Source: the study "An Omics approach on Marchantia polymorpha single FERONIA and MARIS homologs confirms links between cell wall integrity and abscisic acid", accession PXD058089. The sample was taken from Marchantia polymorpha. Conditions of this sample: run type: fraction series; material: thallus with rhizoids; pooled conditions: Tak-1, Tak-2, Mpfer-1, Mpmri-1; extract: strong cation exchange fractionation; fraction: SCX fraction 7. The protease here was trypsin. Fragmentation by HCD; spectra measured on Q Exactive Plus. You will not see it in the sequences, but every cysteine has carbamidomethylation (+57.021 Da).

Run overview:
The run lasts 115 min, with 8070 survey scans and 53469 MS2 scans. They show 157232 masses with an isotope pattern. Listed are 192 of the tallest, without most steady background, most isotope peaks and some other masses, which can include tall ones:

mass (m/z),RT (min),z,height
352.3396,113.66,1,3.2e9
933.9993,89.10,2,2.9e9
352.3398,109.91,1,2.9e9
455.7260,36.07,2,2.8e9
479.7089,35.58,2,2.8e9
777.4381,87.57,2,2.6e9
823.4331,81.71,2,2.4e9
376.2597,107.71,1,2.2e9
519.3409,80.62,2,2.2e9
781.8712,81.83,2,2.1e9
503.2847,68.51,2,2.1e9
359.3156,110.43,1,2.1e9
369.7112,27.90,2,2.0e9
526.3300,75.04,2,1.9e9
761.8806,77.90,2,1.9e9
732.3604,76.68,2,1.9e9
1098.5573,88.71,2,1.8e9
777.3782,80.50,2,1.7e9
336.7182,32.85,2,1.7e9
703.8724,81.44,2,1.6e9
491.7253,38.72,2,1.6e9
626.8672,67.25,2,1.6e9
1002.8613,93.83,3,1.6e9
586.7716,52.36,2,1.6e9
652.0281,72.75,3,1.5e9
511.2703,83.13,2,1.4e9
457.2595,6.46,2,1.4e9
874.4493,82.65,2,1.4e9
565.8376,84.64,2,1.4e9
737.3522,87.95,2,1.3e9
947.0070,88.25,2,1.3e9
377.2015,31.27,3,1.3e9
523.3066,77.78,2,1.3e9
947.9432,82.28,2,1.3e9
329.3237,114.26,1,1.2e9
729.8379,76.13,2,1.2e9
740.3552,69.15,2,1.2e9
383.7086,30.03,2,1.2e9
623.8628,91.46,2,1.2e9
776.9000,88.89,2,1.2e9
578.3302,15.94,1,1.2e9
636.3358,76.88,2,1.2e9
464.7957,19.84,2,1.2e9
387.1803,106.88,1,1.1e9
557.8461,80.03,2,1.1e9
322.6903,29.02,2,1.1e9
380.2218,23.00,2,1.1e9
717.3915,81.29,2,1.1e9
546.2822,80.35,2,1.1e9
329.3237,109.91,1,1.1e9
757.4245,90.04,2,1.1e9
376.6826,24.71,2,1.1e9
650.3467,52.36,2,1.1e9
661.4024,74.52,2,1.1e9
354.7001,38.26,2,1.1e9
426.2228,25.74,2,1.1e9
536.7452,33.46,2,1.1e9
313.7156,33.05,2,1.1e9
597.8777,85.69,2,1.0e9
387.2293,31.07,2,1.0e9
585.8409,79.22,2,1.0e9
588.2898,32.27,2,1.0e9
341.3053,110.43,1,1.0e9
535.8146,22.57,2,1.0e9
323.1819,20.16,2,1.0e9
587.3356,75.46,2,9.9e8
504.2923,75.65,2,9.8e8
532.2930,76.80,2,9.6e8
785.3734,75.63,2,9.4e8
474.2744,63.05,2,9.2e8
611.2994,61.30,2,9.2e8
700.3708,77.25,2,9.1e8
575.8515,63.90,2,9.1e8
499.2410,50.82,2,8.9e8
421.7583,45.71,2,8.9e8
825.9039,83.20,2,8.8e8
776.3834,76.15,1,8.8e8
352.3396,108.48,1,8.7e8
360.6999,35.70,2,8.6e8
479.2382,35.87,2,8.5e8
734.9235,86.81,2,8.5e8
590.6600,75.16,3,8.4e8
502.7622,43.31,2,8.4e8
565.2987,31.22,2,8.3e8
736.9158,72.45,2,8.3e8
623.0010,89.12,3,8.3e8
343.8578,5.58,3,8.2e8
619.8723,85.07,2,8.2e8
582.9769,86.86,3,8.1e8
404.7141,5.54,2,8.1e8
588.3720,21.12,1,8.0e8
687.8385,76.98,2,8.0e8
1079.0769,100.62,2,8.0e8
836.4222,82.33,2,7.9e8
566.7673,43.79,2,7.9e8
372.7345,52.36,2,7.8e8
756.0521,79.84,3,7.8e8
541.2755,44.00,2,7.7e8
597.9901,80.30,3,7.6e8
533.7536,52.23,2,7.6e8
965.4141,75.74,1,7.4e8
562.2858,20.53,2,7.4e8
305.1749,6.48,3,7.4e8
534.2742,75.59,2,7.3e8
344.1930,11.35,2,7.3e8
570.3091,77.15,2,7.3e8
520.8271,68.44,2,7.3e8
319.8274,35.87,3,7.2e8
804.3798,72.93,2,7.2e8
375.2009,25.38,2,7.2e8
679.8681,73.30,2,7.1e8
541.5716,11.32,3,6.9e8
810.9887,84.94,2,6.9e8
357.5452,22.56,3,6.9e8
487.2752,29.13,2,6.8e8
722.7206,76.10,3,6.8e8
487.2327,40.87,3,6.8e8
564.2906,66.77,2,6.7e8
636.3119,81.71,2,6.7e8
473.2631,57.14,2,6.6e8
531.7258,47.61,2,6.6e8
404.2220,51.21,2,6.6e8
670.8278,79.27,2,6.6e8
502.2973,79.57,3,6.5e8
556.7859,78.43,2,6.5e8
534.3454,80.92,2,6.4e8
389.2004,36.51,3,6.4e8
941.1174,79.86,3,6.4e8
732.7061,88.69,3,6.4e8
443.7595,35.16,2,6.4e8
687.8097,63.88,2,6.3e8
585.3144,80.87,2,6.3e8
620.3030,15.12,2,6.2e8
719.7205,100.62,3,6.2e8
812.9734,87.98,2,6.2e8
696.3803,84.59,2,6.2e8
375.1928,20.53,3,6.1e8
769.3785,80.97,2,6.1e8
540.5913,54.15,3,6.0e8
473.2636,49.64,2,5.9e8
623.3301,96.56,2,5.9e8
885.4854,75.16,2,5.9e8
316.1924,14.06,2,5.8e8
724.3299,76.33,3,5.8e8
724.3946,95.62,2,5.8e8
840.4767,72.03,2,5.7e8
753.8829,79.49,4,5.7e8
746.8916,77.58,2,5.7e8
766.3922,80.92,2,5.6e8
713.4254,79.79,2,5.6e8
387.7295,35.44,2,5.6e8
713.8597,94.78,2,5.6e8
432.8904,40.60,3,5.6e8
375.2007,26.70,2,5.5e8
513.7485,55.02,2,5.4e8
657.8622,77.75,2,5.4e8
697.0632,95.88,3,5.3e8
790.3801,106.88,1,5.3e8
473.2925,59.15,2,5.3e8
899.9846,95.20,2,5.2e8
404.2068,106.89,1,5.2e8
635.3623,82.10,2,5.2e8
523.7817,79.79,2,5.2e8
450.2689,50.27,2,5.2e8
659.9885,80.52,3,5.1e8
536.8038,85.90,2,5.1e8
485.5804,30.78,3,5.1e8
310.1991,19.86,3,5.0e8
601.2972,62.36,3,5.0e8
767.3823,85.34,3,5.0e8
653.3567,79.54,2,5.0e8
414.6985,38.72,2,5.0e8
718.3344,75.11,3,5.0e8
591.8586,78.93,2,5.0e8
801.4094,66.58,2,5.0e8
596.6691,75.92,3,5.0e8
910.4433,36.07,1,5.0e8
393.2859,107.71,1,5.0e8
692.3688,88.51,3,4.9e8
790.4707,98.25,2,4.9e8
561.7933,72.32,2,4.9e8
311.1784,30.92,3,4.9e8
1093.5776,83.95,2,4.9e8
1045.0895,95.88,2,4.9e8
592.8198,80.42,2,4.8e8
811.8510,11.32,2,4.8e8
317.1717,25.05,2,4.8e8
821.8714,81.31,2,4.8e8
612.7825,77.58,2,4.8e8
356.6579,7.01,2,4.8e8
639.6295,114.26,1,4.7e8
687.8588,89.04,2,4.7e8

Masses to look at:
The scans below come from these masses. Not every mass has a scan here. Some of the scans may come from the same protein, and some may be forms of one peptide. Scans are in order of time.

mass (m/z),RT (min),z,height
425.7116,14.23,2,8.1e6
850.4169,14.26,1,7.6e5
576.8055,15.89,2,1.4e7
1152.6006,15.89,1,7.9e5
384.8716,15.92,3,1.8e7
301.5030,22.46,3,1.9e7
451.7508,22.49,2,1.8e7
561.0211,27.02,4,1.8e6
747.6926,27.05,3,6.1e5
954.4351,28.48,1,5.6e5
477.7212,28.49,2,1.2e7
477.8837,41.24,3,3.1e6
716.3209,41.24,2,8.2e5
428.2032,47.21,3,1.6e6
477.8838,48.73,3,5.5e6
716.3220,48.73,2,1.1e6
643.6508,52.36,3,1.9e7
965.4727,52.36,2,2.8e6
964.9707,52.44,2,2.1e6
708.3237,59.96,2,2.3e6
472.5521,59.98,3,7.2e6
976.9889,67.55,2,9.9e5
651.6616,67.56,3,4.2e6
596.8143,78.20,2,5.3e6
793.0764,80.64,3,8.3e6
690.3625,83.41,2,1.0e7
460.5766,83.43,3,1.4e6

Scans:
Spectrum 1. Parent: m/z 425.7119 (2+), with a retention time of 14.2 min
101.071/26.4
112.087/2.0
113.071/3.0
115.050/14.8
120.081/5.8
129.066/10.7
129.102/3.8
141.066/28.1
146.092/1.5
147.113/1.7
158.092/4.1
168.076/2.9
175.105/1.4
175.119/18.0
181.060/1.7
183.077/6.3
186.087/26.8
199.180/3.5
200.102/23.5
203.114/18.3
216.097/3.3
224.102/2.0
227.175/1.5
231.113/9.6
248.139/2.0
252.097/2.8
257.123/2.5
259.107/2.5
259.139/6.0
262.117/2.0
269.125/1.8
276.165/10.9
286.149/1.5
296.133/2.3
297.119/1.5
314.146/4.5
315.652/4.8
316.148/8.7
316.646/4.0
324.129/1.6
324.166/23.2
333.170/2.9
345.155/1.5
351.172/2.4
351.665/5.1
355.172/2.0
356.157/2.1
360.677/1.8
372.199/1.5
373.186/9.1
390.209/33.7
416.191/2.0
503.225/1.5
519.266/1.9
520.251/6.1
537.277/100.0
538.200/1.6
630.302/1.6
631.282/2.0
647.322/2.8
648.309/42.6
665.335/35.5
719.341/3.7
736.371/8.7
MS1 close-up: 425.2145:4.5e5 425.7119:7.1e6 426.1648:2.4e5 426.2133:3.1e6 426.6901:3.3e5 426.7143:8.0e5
Proposed sequence: GGAQFNTR (0.99)
Peaks accounted for: 101.071 Q immonium, 112.087 R-17 immonium, 115.050 b2, 120.081 F immonium, 129.066 int GA, 158.092 a3, 168.076 b3-18, 175.119 y1, 186.087 b3, 200.102 int AQ, 216.097 int NT, 257.123 int GAQ, 259.139 y2-17, 262.117 int FN, 276.165 y2, 286.149 a4, 296.133 b4-18, 297.119 b4-17, 314.146 b4, 324.166 y5-18^2, 333.170 y5^2, 372.199 y3-18, 373.186 y3-17, 390.209 y3, 519.266 y4-18, 520.251 y4-17, 537.277 y4, 647.322 y5-18, 648.309 y5-17, 665.335 y5, 719.341 y6-17, 736.371 y6

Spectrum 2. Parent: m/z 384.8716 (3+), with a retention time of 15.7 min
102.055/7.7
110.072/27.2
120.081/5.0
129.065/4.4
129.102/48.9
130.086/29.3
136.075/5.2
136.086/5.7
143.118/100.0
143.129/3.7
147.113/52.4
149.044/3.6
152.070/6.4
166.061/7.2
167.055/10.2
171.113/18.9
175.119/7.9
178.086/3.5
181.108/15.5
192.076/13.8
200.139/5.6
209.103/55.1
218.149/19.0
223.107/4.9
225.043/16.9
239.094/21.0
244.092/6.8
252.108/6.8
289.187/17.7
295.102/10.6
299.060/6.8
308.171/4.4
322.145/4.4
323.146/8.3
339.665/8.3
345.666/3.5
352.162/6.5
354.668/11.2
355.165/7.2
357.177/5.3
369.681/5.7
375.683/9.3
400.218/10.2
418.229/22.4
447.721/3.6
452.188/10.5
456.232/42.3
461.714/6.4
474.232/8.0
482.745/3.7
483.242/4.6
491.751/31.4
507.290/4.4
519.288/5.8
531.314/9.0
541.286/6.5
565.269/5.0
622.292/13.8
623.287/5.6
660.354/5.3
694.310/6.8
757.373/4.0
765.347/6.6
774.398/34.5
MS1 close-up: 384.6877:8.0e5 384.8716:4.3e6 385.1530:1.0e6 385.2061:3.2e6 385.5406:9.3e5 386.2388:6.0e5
Proposed sequence: AVAHNEIEAAK (0.99)
Peaks accounted for: 102.055 E immonium, 110.072 H immonium, 129.102 y1-18, 130.086 y1-17, 143.118 a2, 147.113 y1, 171.113 b2, 181.108 int AH-28, 200.139 y2-18, 209.103 int AH, 218.149 y2, 244.092 int NE, 252.108 int HN, 289.187 y3, 308.171 int VAH, 323.146 int AHN, 357.177 int NEI, 400.218 y4-18, 418.229 y4, 447.721 y8-17^2, 452.188 int AHNE, 456.232 y8^2, 482.745 y9-18^2, 483.242 y9-17^2, 491.751 y9^2, 531.314 y5, 541.286 y10^2, 622.292 b6, 660.354 y6, 757.373 y7-17, 774.398 y7

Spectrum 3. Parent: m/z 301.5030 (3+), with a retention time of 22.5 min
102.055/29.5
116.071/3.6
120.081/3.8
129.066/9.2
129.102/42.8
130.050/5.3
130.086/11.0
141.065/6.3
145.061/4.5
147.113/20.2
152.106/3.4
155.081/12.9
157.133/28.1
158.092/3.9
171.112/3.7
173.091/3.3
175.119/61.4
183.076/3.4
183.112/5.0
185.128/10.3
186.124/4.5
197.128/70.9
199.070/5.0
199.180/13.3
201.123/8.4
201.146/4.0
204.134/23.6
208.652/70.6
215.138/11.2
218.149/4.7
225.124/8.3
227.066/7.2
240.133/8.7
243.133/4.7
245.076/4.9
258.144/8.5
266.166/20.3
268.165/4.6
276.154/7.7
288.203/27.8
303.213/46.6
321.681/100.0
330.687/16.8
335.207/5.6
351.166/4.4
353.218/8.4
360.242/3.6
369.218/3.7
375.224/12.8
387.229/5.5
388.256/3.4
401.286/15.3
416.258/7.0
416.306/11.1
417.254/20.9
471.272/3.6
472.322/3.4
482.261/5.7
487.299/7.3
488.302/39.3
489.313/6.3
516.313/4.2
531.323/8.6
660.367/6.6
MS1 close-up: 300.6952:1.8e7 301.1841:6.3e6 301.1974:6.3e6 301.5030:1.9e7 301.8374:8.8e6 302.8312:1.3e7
Proposed sequence: ELEDLKR (0.99)
Peaks accounted for: 102.055 a1, 158.092 y1-17, 175.119 y1, 208.652 y3^2, 215.138 a2, 225.124 b2-18, 227.066 int ED-18, 243.133 b2, 245.076 int ED, 266.166 y4^2, 303.213 y2, 321.681 y5-18^2, 330.687 y5^2, 387.229 y6^2, 531.323 y4, 660.367 y5

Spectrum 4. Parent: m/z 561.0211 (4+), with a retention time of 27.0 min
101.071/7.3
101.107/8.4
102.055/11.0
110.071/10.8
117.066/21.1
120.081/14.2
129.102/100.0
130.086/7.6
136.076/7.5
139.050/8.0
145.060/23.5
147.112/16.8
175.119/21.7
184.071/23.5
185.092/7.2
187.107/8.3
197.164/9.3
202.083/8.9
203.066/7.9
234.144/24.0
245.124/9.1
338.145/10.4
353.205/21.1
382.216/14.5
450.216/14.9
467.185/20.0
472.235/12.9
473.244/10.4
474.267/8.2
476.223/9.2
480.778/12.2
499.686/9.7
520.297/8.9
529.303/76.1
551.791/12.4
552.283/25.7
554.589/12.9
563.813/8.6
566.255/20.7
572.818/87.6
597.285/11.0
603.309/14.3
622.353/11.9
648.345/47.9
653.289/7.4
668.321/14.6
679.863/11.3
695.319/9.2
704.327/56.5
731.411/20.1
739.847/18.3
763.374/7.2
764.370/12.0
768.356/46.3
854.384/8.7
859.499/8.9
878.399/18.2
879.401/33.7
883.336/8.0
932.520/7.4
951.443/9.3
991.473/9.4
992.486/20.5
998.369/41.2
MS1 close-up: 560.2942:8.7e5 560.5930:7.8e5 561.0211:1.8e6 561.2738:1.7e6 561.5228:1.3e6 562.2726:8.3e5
Proposed sequence: AEHEVSDDDVSPTKKEEVAR (0.99)
Peaks accounted for: 101.107 K immonium, 102.055 E immonium, 110.071 H immonium, 175.119 y1, 338.145 b3, 353.205 y9^3, 382.216 y10^3, 467.185 b4, 474.267 y4, 480.778 y8^2, 499.686 b9^2, 520.297 y9-18^2, 529.303 y9^2, 563.813 y10-18^2, 566.255 b5, 572.818 y10^2, 603.309 y5, 622.353 y11^2, 653.289 b6, 679.863 y12^2, 731.411 y6, 859.499 y7, 883.336 b8, 998.369 b9

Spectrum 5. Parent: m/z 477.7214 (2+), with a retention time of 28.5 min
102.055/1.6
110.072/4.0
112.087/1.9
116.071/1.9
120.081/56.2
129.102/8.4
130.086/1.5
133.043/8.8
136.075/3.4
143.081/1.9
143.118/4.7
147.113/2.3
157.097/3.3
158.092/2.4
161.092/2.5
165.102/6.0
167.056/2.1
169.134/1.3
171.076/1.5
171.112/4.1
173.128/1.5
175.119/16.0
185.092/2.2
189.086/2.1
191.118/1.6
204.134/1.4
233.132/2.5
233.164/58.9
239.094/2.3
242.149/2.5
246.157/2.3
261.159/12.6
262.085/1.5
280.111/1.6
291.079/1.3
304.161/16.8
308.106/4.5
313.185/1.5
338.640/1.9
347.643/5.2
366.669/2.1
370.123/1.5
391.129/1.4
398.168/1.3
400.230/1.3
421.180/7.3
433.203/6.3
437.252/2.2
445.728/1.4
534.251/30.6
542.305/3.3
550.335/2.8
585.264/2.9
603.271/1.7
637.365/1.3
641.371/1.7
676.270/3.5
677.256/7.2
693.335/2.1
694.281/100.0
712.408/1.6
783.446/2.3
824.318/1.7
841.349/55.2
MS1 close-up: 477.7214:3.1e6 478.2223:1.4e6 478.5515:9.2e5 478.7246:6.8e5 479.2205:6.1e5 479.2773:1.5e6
Proposed sequence: IFCTEER (0.99)
Peaks accounted for: 102.055 E immonium, 112.087 R-17 immonium, 120.081 F immonium, 133.043 C(cam) immonium, 158.092 y1-17, 175.119 y1, 233.164 a2, 261.159 b2, 262.085 int CT, 280.111 int FC-28, 304.161 y2, 308.106 int FC, 338.640 y5-18^2, 347.643 y5^2, 391.129 int CTE, 421.180 y6^2, 433.203 y3, 534.251 y4, 676.270 y5-18, 677.256 y5-17, 694.281 y5, 824.318 y6-17, 841.349 y6

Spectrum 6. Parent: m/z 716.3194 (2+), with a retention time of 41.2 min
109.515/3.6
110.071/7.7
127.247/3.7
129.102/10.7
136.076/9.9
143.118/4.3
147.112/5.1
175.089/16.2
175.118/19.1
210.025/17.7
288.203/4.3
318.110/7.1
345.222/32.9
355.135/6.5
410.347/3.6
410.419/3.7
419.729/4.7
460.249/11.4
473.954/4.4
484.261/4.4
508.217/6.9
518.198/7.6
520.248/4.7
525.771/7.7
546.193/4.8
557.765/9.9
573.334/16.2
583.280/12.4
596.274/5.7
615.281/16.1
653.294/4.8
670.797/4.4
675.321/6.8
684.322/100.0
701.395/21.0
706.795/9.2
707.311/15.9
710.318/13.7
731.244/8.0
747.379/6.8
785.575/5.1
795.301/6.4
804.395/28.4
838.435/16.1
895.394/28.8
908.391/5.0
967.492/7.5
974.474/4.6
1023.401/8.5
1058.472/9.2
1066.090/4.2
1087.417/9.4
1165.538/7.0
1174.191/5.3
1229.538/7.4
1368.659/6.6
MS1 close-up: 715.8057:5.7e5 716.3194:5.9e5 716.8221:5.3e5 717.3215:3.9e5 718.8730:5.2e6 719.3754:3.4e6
Proposed sequence: AMDM[+15.9949]EHQIDGLR (0.99)
Peaks accounted for: 110.071 H immonium, 175.089 a2, 175.118 y1, 288.203 y2, 318.110 b3, 345.222 y3, 419.729 y7^2, 460.249 y4, 525.771 y9-64^2, 557.765 y9^2, 573.334 y5, 583.280 y10-64^2, 615.281 y10^2, 684.322 precursor-64^2, 701.395 y6, 707.311 precursor-18^2, 731.244 b6, 795.301 b7-64, 908.391 b8-64, 967.492 y8, 1087.417 b9, 1229.538 y10

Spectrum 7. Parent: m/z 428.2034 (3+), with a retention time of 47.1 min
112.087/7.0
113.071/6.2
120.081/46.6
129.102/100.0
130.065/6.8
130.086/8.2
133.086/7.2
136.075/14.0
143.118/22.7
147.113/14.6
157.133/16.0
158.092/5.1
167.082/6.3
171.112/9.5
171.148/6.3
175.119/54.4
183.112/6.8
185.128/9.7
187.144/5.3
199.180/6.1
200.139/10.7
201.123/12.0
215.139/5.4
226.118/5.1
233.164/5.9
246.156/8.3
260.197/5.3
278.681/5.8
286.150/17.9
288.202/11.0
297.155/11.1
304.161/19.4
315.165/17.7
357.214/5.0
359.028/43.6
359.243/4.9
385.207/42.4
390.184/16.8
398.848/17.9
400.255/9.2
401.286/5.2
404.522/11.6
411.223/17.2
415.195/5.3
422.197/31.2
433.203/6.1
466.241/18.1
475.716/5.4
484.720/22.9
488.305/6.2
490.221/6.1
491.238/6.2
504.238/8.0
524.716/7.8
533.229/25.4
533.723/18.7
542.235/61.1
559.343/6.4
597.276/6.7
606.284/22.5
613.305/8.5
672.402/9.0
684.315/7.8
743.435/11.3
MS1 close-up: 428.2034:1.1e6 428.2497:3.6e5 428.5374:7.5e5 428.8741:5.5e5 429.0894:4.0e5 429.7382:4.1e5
Proposed sequence: QMMLKM[+15.9949]EAER (0.65) or QMM[+15.9949]LKMEAER (0.05) or something else (0.30)
Peaks accounted for (best match): 112.087 R-17 immonium, 158.092 y1-17, 175.119 y1, 286.150 y2-18, 304.161 y2, 390.184 b6^2, 422.197 precursor-18^3, 490.221 b8^2

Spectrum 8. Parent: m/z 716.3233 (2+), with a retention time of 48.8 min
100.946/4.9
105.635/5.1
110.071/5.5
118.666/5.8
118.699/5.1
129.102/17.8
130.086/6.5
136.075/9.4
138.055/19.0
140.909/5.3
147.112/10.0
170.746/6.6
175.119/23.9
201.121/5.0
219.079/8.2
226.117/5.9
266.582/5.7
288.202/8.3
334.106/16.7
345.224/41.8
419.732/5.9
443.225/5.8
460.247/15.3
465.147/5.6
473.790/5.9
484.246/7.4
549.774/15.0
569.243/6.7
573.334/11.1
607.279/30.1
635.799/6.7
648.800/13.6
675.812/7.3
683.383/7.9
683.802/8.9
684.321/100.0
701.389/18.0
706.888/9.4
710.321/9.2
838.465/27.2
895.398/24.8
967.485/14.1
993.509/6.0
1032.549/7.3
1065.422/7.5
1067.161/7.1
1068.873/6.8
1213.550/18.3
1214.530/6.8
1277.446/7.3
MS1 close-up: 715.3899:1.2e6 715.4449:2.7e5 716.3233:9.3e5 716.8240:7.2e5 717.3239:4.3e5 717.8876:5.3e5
The same precursor as scan 6, but 8 min later. A modification may sit on another residue here, which would move the fragments between the two sites. The peaks in common include scan 6's y1, y2, y3, y4, y5, y6, y7^2 and y8.
Proposed sequence: AM[+15.9949]DMEHQIDGLR (0.99)
Peaks accounted for: 110.071 H immonium, 175.119 y1, 219.079 b2, 288.202 y2, 334.106 b3, 345.224 y3, 419.732 y7^2, 443.225 y4-17, 460.247 y4, 465.147 b4, 484.246 y8^2, 549.774 y9^2, 573.334 y5, 607.279 y10^2, 683.383 y6-18, 684.321 precursor-64^2, 701.389 y6, 838.465 y7, 967.485 y8, 1213.550 y10

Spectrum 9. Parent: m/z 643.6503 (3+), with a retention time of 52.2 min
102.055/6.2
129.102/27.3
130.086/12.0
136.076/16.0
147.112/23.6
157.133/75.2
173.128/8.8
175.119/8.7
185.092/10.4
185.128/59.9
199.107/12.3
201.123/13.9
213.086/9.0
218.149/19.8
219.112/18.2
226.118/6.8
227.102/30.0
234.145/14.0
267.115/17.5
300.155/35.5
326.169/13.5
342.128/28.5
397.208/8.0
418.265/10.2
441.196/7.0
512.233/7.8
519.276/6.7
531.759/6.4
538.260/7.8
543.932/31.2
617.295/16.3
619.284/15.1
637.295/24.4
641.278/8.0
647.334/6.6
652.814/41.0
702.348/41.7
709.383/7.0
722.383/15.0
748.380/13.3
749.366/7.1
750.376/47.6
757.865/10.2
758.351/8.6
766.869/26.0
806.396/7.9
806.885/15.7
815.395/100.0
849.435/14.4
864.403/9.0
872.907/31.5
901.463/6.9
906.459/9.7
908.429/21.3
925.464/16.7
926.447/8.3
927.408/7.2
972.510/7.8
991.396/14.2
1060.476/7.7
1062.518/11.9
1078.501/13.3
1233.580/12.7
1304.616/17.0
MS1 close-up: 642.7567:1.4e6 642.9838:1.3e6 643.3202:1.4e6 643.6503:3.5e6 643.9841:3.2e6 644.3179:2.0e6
Proposed sequence: LADPEVAGNHSEYQSLAK (0.99)
Peaks accounted for: 102.055 E immonium, 129.102 y1-18, 130.086 y1-17, 136.076 Y immonium, 147.112 y1, 157.133 a2, 185.092 int DP-28, 185.128 b2, 199.107 int PE-28, 201.123 y2-17, 213.086 int DP, 218.149 y2, 227.102 int PE, 300.155 b3, 326.169 int PEV, 342.128 int DPE, 397.208 b4, 418.265 y4, 441.196 int DPEV, 531.759 y9^2, 543.932 y15^3, 617.295 y11^2, 652.814 y12^2, 702.348 y13^2, 709.383 y6, 757.865 y14-18^2, 758.351 y14-17^2, 766.869 y14^2, 806.396 y15-18^2, 806.885 y15-17^2, 815.395 y15^2, 864.403 y16-17^2, 872.907 y16^2, 908.429 y17^2, 925.464 y8, 1062.518 y9, 1233.580 y11, 1304.616 y12

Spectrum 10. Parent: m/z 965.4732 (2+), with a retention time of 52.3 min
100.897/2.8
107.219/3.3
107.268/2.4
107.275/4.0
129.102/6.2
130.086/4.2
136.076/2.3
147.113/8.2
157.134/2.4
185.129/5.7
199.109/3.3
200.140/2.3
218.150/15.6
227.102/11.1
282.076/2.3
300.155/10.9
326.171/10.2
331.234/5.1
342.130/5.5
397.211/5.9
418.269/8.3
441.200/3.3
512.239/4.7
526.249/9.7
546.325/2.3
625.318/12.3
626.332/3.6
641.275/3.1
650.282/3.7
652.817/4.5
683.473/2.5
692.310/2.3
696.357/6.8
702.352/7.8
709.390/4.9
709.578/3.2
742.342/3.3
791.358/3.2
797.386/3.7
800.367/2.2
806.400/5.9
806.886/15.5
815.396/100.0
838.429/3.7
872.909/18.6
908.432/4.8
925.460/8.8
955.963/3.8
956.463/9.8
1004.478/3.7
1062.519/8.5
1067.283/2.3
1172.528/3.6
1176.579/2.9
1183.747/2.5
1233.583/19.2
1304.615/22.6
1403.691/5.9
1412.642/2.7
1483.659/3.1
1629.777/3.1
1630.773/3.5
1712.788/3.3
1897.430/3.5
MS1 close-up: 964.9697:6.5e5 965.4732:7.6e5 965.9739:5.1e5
Proposed sequence: LADPEVAGNHSEYQSLAK isolated at M+1 (0.99)
Peaks accounted for: 129.102 y1-18, 130.086 y1-17, 136.076 Y immonium, 147.113 y1, 157.134 a2, 185.129 b2, 199.109 int PE-28, 200.140 y2-18, 218.150 y2, 227.102 int PE, 300.155 b3, 326.171 int PEV, 331.234 y3, 342.130 int DPE, 397.211 b4, 418.269 y4, 441.200 int DPEV, 526.249 b5, 546.325 y5, 625.318 b6, 652.817 y12^2, 692.310 b13^2, 696.357 b7, 702.352 y13^2, 709.390 y6, 806.400 y15-18^2, 806.886 y15-17^2, 815.396 y15^2, 838.429 y7, 872.909 y16^2, 908.432 y17^2, 925.460 y8, 955.963 precursor-18^2, 956.463 precursor-17^2, 1004.478 b10, 1062.519 y9, 1176.579 y10, 1233.583 y11, 1304.615 y12, 1403.691 y13, 1629.777 y15, 1630.773 y15 isotope

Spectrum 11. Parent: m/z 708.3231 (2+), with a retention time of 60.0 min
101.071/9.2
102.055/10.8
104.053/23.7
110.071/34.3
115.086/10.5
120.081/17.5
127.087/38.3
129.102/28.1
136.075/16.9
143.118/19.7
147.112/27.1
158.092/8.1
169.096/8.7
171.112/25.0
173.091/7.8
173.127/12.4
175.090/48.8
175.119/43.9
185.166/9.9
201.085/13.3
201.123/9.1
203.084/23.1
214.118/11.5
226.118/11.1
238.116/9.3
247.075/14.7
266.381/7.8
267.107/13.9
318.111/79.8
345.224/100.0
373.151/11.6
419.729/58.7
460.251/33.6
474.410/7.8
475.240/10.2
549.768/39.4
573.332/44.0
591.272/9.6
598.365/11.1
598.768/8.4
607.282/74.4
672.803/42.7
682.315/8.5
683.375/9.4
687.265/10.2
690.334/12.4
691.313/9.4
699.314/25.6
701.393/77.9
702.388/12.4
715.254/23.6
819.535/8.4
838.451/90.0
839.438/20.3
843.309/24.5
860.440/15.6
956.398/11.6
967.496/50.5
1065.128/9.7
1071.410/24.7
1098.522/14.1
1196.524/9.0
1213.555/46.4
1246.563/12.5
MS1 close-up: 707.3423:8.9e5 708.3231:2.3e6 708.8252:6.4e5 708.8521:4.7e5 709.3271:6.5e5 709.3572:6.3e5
Against scan 6, this peptide measures about 15.99 Da lighter. Shared peaks include scan 6's b3, y1, y3, y4, y5, y6, y7^2 and y8. Shifted by that mass, divided by the ion's charge: that scan's b6 to 715.254, b9 to 1071.410, y9^2 to 549.768, y10 to 1213.555, y10^2 to 607.282.
Proposed sequence: AMDMEHQIDGLR (0.99)
Peaks accounted for: 101.071 Q immonium, 102.055 E immonium, 104.053 M immonium, 110.071 H immonium, 143.118 int GL-28, 158.092 y1-17, 171.112 int GL, 175.090 a2, 175.119 y1, 203.084 b2, 247.075 int MD, 267.107 int EH, 318.111 b3, 345.224 y3, 419.729 y7^2, 460.251 y4, 475.240 y8-18^2, 549.768 y9^2, 573.332 y5, 598.768 y10-17^2, 607.282 y10^2, 672.803 y11^2, 683.375 y6-18, 699.314 precursor-18^2, 701.393 y6, 715.254 b6, 838.451 y7, 843.309 b7, 956.398 b8, 967.496 y8, 1071.410 b9, 1098.522 y9, 1196.524 y10-17, 1213.555 y10

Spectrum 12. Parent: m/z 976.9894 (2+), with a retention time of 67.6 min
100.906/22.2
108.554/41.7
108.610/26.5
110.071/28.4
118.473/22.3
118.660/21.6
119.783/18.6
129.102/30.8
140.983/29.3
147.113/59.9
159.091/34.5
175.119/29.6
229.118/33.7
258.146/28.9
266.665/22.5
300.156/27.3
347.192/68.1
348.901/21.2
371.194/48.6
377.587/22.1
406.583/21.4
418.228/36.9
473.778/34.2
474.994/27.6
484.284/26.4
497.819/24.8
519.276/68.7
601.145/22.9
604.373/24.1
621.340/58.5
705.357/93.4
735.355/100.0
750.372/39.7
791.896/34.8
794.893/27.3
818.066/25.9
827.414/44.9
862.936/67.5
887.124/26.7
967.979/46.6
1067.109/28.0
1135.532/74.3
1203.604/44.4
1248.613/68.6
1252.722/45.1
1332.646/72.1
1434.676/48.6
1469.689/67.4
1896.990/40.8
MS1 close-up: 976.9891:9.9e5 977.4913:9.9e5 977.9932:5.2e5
Proposed sequence: VEAALHEQEQIWTAAEK (0.99)
Peaks accounted for: 110.071 H immonium, 129.102 y1-18, 147.113 y1, 159.091 W immonium, 229.118 b2, 258.146 y2-18, 300.156 b3, 347.192 y3, 371.194 b4, 418.228 y4, 484.284 b5, 519.276 y5, 621.340 b6, 705.357 y6, 735.355 y12^2, 750.372 b7, 791.896 y13^2, 794.893 b14-18^2, 827.414 y14^2, 862.936 y15^2, 967.979 precursor-18^2, 1135.532 b10, 1203.604 y10, 1248.613 b11, 1332.646 y11, 1434.676 b12, 1469.689 y12

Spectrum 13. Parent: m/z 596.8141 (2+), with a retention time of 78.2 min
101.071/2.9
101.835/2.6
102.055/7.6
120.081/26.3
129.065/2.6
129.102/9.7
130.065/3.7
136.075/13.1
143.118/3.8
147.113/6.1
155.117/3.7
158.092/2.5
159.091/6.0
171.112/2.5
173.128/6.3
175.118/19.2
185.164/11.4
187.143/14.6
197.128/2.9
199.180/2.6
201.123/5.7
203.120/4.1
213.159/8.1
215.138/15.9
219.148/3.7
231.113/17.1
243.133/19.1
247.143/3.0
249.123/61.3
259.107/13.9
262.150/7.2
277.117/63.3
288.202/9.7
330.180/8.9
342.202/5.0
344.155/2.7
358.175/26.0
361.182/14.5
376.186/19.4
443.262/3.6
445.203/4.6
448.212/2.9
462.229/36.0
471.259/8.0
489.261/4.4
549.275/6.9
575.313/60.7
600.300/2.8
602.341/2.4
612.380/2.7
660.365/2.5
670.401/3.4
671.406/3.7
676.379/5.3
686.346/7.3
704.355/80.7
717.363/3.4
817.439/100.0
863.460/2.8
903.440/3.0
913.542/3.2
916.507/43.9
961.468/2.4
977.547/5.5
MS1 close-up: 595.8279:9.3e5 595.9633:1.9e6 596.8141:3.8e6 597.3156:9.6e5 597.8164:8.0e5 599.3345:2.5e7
Proposed sequence: EFVLEITGER (0.99)
Peaks accounted for: 102.055 a1, 120.081 F immonium, 158.092 y1-17, 175.118 y1, 185.164 int VL-28, 187.143 int IT-28, 197.128 int IT-18, 213.159 int VL, 215.138 int IT, 219.148 int FV-28, 243.133 int LE, 247.143 int FV, 249.123 a2, 259.107 b2-18, 277.117 b2, 342.202 int VLE, 344.155 y3-17, 358.175 b3-18, 361.182 y3, 376.186 b3, 445.203 y4-17, 462.229 y4, 471.259 b4-18, 575.313 y5, 600.300 b5-18, 686.346 y6-18, 704.355 y6, 817.439 y7, 916.507 y8

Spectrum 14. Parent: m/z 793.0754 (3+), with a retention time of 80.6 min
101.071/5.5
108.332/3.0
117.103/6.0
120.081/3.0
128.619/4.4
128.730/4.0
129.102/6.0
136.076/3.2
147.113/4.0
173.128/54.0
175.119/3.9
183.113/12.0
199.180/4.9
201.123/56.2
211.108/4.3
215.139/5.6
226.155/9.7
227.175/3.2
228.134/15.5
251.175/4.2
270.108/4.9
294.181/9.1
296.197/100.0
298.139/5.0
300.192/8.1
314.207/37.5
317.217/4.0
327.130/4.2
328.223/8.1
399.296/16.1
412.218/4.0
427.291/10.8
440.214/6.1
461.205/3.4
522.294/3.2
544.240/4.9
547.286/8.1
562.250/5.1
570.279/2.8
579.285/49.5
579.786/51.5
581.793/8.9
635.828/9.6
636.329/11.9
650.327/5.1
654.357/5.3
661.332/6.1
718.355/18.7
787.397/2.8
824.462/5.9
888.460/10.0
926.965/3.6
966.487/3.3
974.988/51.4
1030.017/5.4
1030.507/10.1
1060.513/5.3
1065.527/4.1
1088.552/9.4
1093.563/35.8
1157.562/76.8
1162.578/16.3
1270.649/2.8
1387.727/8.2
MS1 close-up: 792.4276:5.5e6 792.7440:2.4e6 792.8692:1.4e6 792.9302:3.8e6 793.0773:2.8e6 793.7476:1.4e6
Proposed sequence: no peptide assigned
Some peaks fit a peptide that may have been co-isolated: VTLLPGDGIGPEIM[+15.9949]R [z=2] - 175.119 y1, 201.123 b2, 314.207 b3, 427.291 b4, 661.332 y5, 718.355 y6, 888.460 y8, 1060.513 y10, 1157.562 y11, 1270.649 y12

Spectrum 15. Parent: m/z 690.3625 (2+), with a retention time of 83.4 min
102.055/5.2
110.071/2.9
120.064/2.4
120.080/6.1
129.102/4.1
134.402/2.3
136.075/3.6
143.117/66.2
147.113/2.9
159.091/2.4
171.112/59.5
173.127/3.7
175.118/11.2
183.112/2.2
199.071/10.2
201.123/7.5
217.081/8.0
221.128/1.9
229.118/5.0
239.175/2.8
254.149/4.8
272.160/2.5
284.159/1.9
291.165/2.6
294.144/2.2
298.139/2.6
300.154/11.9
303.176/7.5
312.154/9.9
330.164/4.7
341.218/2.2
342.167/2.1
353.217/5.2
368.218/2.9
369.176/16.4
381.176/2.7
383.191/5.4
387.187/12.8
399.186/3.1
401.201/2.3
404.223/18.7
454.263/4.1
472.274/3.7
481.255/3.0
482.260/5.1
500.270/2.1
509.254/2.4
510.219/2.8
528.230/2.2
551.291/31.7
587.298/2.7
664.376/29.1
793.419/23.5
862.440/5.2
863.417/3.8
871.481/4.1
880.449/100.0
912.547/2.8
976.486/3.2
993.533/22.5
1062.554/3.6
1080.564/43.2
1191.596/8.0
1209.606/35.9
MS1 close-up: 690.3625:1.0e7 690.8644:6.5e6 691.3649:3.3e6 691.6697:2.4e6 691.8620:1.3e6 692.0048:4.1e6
Proposed sequence: AVESLSELFTQR (0.99)
Peaks accounted for: 102.055 E immonium, 120.080 F immonium, 143.117 a2, 171.112 b2, 173.127 int SL-28, 175.118 y1, 183.112 int SL-18, 199.071 int ES-18, 201.123 int SL, 217.081 int ES, 229.118 int VE, 272.160 a3, 300.154 b3, 303.176 y2, 312.154 int ESL-18, 330.164 int ESL, 369.176 b4-18, 387.187 b4, 404.223 y3, 472.274 a5, 482.260 b5-18, 500.270 b5, 551.291 y4, 587.298 b6, 664.376 y5, 793.419 y6, 862.440 y7-18, 863.417 y7-17, 880.449 y7, 976.486 b9, 993.533 y8, 1062.554 y9-18, 1080.564 y9, 1191.596 y10-18, 1209.606 y10

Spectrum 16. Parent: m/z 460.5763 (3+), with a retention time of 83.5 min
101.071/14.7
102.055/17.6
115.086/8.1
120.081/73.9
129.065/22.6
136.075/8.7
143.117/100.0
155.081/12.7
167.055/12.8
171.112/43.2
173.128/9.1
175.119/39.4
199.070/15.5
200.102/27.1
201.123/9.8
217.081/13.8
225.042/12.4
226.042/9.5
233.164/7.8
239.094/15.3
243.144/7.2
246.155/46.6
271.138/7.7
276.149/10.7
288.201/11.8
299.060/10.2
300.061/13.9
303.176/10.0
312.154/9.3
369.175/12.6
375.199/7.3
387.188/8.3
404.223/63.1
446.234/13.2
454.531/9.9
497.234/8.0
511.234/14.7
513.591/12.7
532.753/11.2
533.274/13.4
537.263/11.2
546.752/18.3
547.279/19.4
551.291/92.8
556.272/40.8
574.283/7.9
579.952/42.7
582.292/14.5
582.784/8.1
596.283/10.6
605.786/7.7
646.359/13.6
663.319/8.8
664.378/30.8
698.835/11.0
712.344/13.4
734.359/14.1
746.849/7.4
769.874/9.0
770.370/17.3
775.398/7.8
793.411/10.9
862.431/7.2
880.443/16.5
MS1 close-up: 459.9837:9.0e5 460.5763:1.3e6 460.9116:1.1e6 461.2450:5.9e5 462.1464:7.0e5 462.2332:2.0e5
Same neutral mass as scan 15, at another charge and at about the same time. The peaks in common include scan 15's b4, y1, y2, y3, y4, y5, y6 and y7.
Proposed sequence: AVESLSELFTQR (0.99)
Peaks accounted for: 101.071 Q immonium, 102.055 E immonium, 120.081 F immonium, 143.117 a2, 171.112 b2, 173.128 int SL-28, 175.119 y1, 199.070 int ES-18, 201.123 int SL, 217.081 int ES, 276.149 y4^2, 303.176 y2, 369.175 b4-18, 387.188 b4, 404.223 y3, 533.274 y4-18, 551.291 y4, 646.359 y5-18, 664.378 y5, 775.398 y6-18, 793.411 y6, 862.431 y7-18, 880.443 y7

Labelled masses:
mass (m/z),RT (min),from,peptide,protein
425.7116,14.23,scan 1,GGAQFNTR,Stomatal closure-related actin-binding protein 1 (A0A176WCP6)
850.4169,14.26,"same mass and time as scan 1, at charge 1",GGAQFNTR,Stomatal closure-related actin-binding protein 1 (A0A176WCP6)
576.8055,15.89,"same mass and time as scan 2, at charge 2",AVAHNEIEAAK,Stomatal closure-related actin-binding protein 1 (A0A176WCP6)
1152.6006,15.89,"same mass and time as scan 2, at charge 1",AVAHNEIEAAK,Stomatal closure-related actin-binding protein 1 (A0A176WCP6)
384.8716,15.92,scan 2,AVAHNEIEAAK,Stomatal closure-related actin-binding protein 1 (A0A176WCP6)
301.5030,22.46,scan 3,ELEDLKR,Stomatal closure-related actin-binding protein 1 (A0A176WCP6)
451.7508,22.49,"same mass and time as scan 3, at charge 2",ELEDLKR,Stomatal closure-related actin-binding protein 1 (A0A176WCP6)
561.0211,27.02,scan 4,AEHEVSDDDVSPTKKEEVAR,Stomatal closure-related actin-binding protein 1 (A0A176WCP6)
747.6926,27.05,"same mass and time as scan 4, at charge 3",AEHEVSDDDVSPTKKEEVAR,Stomatal closure-related actin-binding protein 1 (A0A176WCP6)
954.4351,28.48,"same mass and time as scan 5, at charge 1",IFCTEER,Prokaryotic-type class I peptide chain release factors domain-containing protein (A0A176VWX4)
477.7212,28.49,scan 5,IFCTEER,Prokaryotic-type class I peptide chain release factors domain-containing protein (A0A176VWX4)
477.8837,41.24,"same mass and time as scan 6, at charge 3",AMDM[+15.9949]EHQIDGLR,Stomatal closure-related actin-binding protein 1 (A0A176WCP6)
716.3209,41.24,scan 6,AMDM[+15.9949]EHQIDGLR,Stomatal closure-related actin-binding protein 1 (A0A176WCP6)
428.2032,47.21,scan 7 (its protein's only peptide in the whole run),QMMLKM[+15.9949]EAER (uncertain),"Cilia- and flagella-associated protein 45 (A0AAF6AWY7), if the peptide is right (rests on one peptide)"
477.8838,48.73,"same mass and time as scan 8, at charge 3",AM[+15.9949]DMEHQIDGLR,Stomatal closure-related actin-binding protein 1 (A0A176WCP6)
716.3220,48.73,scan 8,AM[+15.9949]DMEHQIDGLR,Stomatal closure-related actin-binding protein 1 (A0A176WCP6)
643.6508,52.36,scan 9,LADPEVAGNHSEYQSLAK,Prokaryotic-type class I peptide chain release factors domain-containing protein (A0A176VWX4)
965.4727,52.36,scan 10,LADPEVAGNHSEYQSLAK isolated at M+1,Prokaryotic-type class I peptide chain release factors domain-containing protein (A0A176VWX4)
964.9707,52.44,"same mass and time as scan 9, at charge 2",LADPEVAGNHSEYQSLAK,Prokaryotic-type class I peptide chain release factors domain-containing protein (A0A176VWX4)
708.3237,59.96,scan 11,AMDMEHQIDGLR,Stomatal closure-related actin-binding protein 1 (A0A176WCP6)
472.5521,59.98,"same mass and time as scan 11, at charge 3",AMDMEHQIDGLR,Stomatal closure-related actin-binding protein 1 (A0A176WCP6)
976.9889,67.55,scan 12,VEAALHEQEQIWTAAEK,Stomatal closure-related actin-binding protein 1 (A0A176WCP6)
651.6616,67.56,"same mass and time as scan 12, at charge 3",VEAALHEQEQIWTAAEK,Stomatal closure-related actin-binding protein 1 (A0A176WCP6)
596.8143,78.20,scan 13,EFVLEITGER,Prokaryotic-type class I peptide chain release factors domain-containing protein (A0A176VWX4)
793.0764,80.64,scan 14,unlabelled,-
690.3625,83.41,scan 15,AVESLSELFTQR,Stomatal closure-related actin-binding protein 1 (A0A176WCP6)
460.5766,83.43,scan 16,AVESLSELFTQR,Stomatal closure-related actin-binding protein 1 (A0A176WCP6)

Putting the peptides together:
- Scans 1, 2, 3, 4, 6, 8, 11, 12, 15 and 16: 7 peptides of Stomatal closure-related actin-binding protein 1 (AXG93_402s1170, A0A176WCP6). These scans cover residues 23-42, 127-138, 172-182, 188-204, 206-212, 229-240 and 373-380 of its 487 residues.
- Scans 5, 9, 10 and 13: 3 peptides of Prokaryotic-type class I peptide chain release factors domain-containing protein (AXG93_2931s1460, A0A176VWX4). These scans cover residues 96-113, 238-247 and 331-337 of its 440 residues.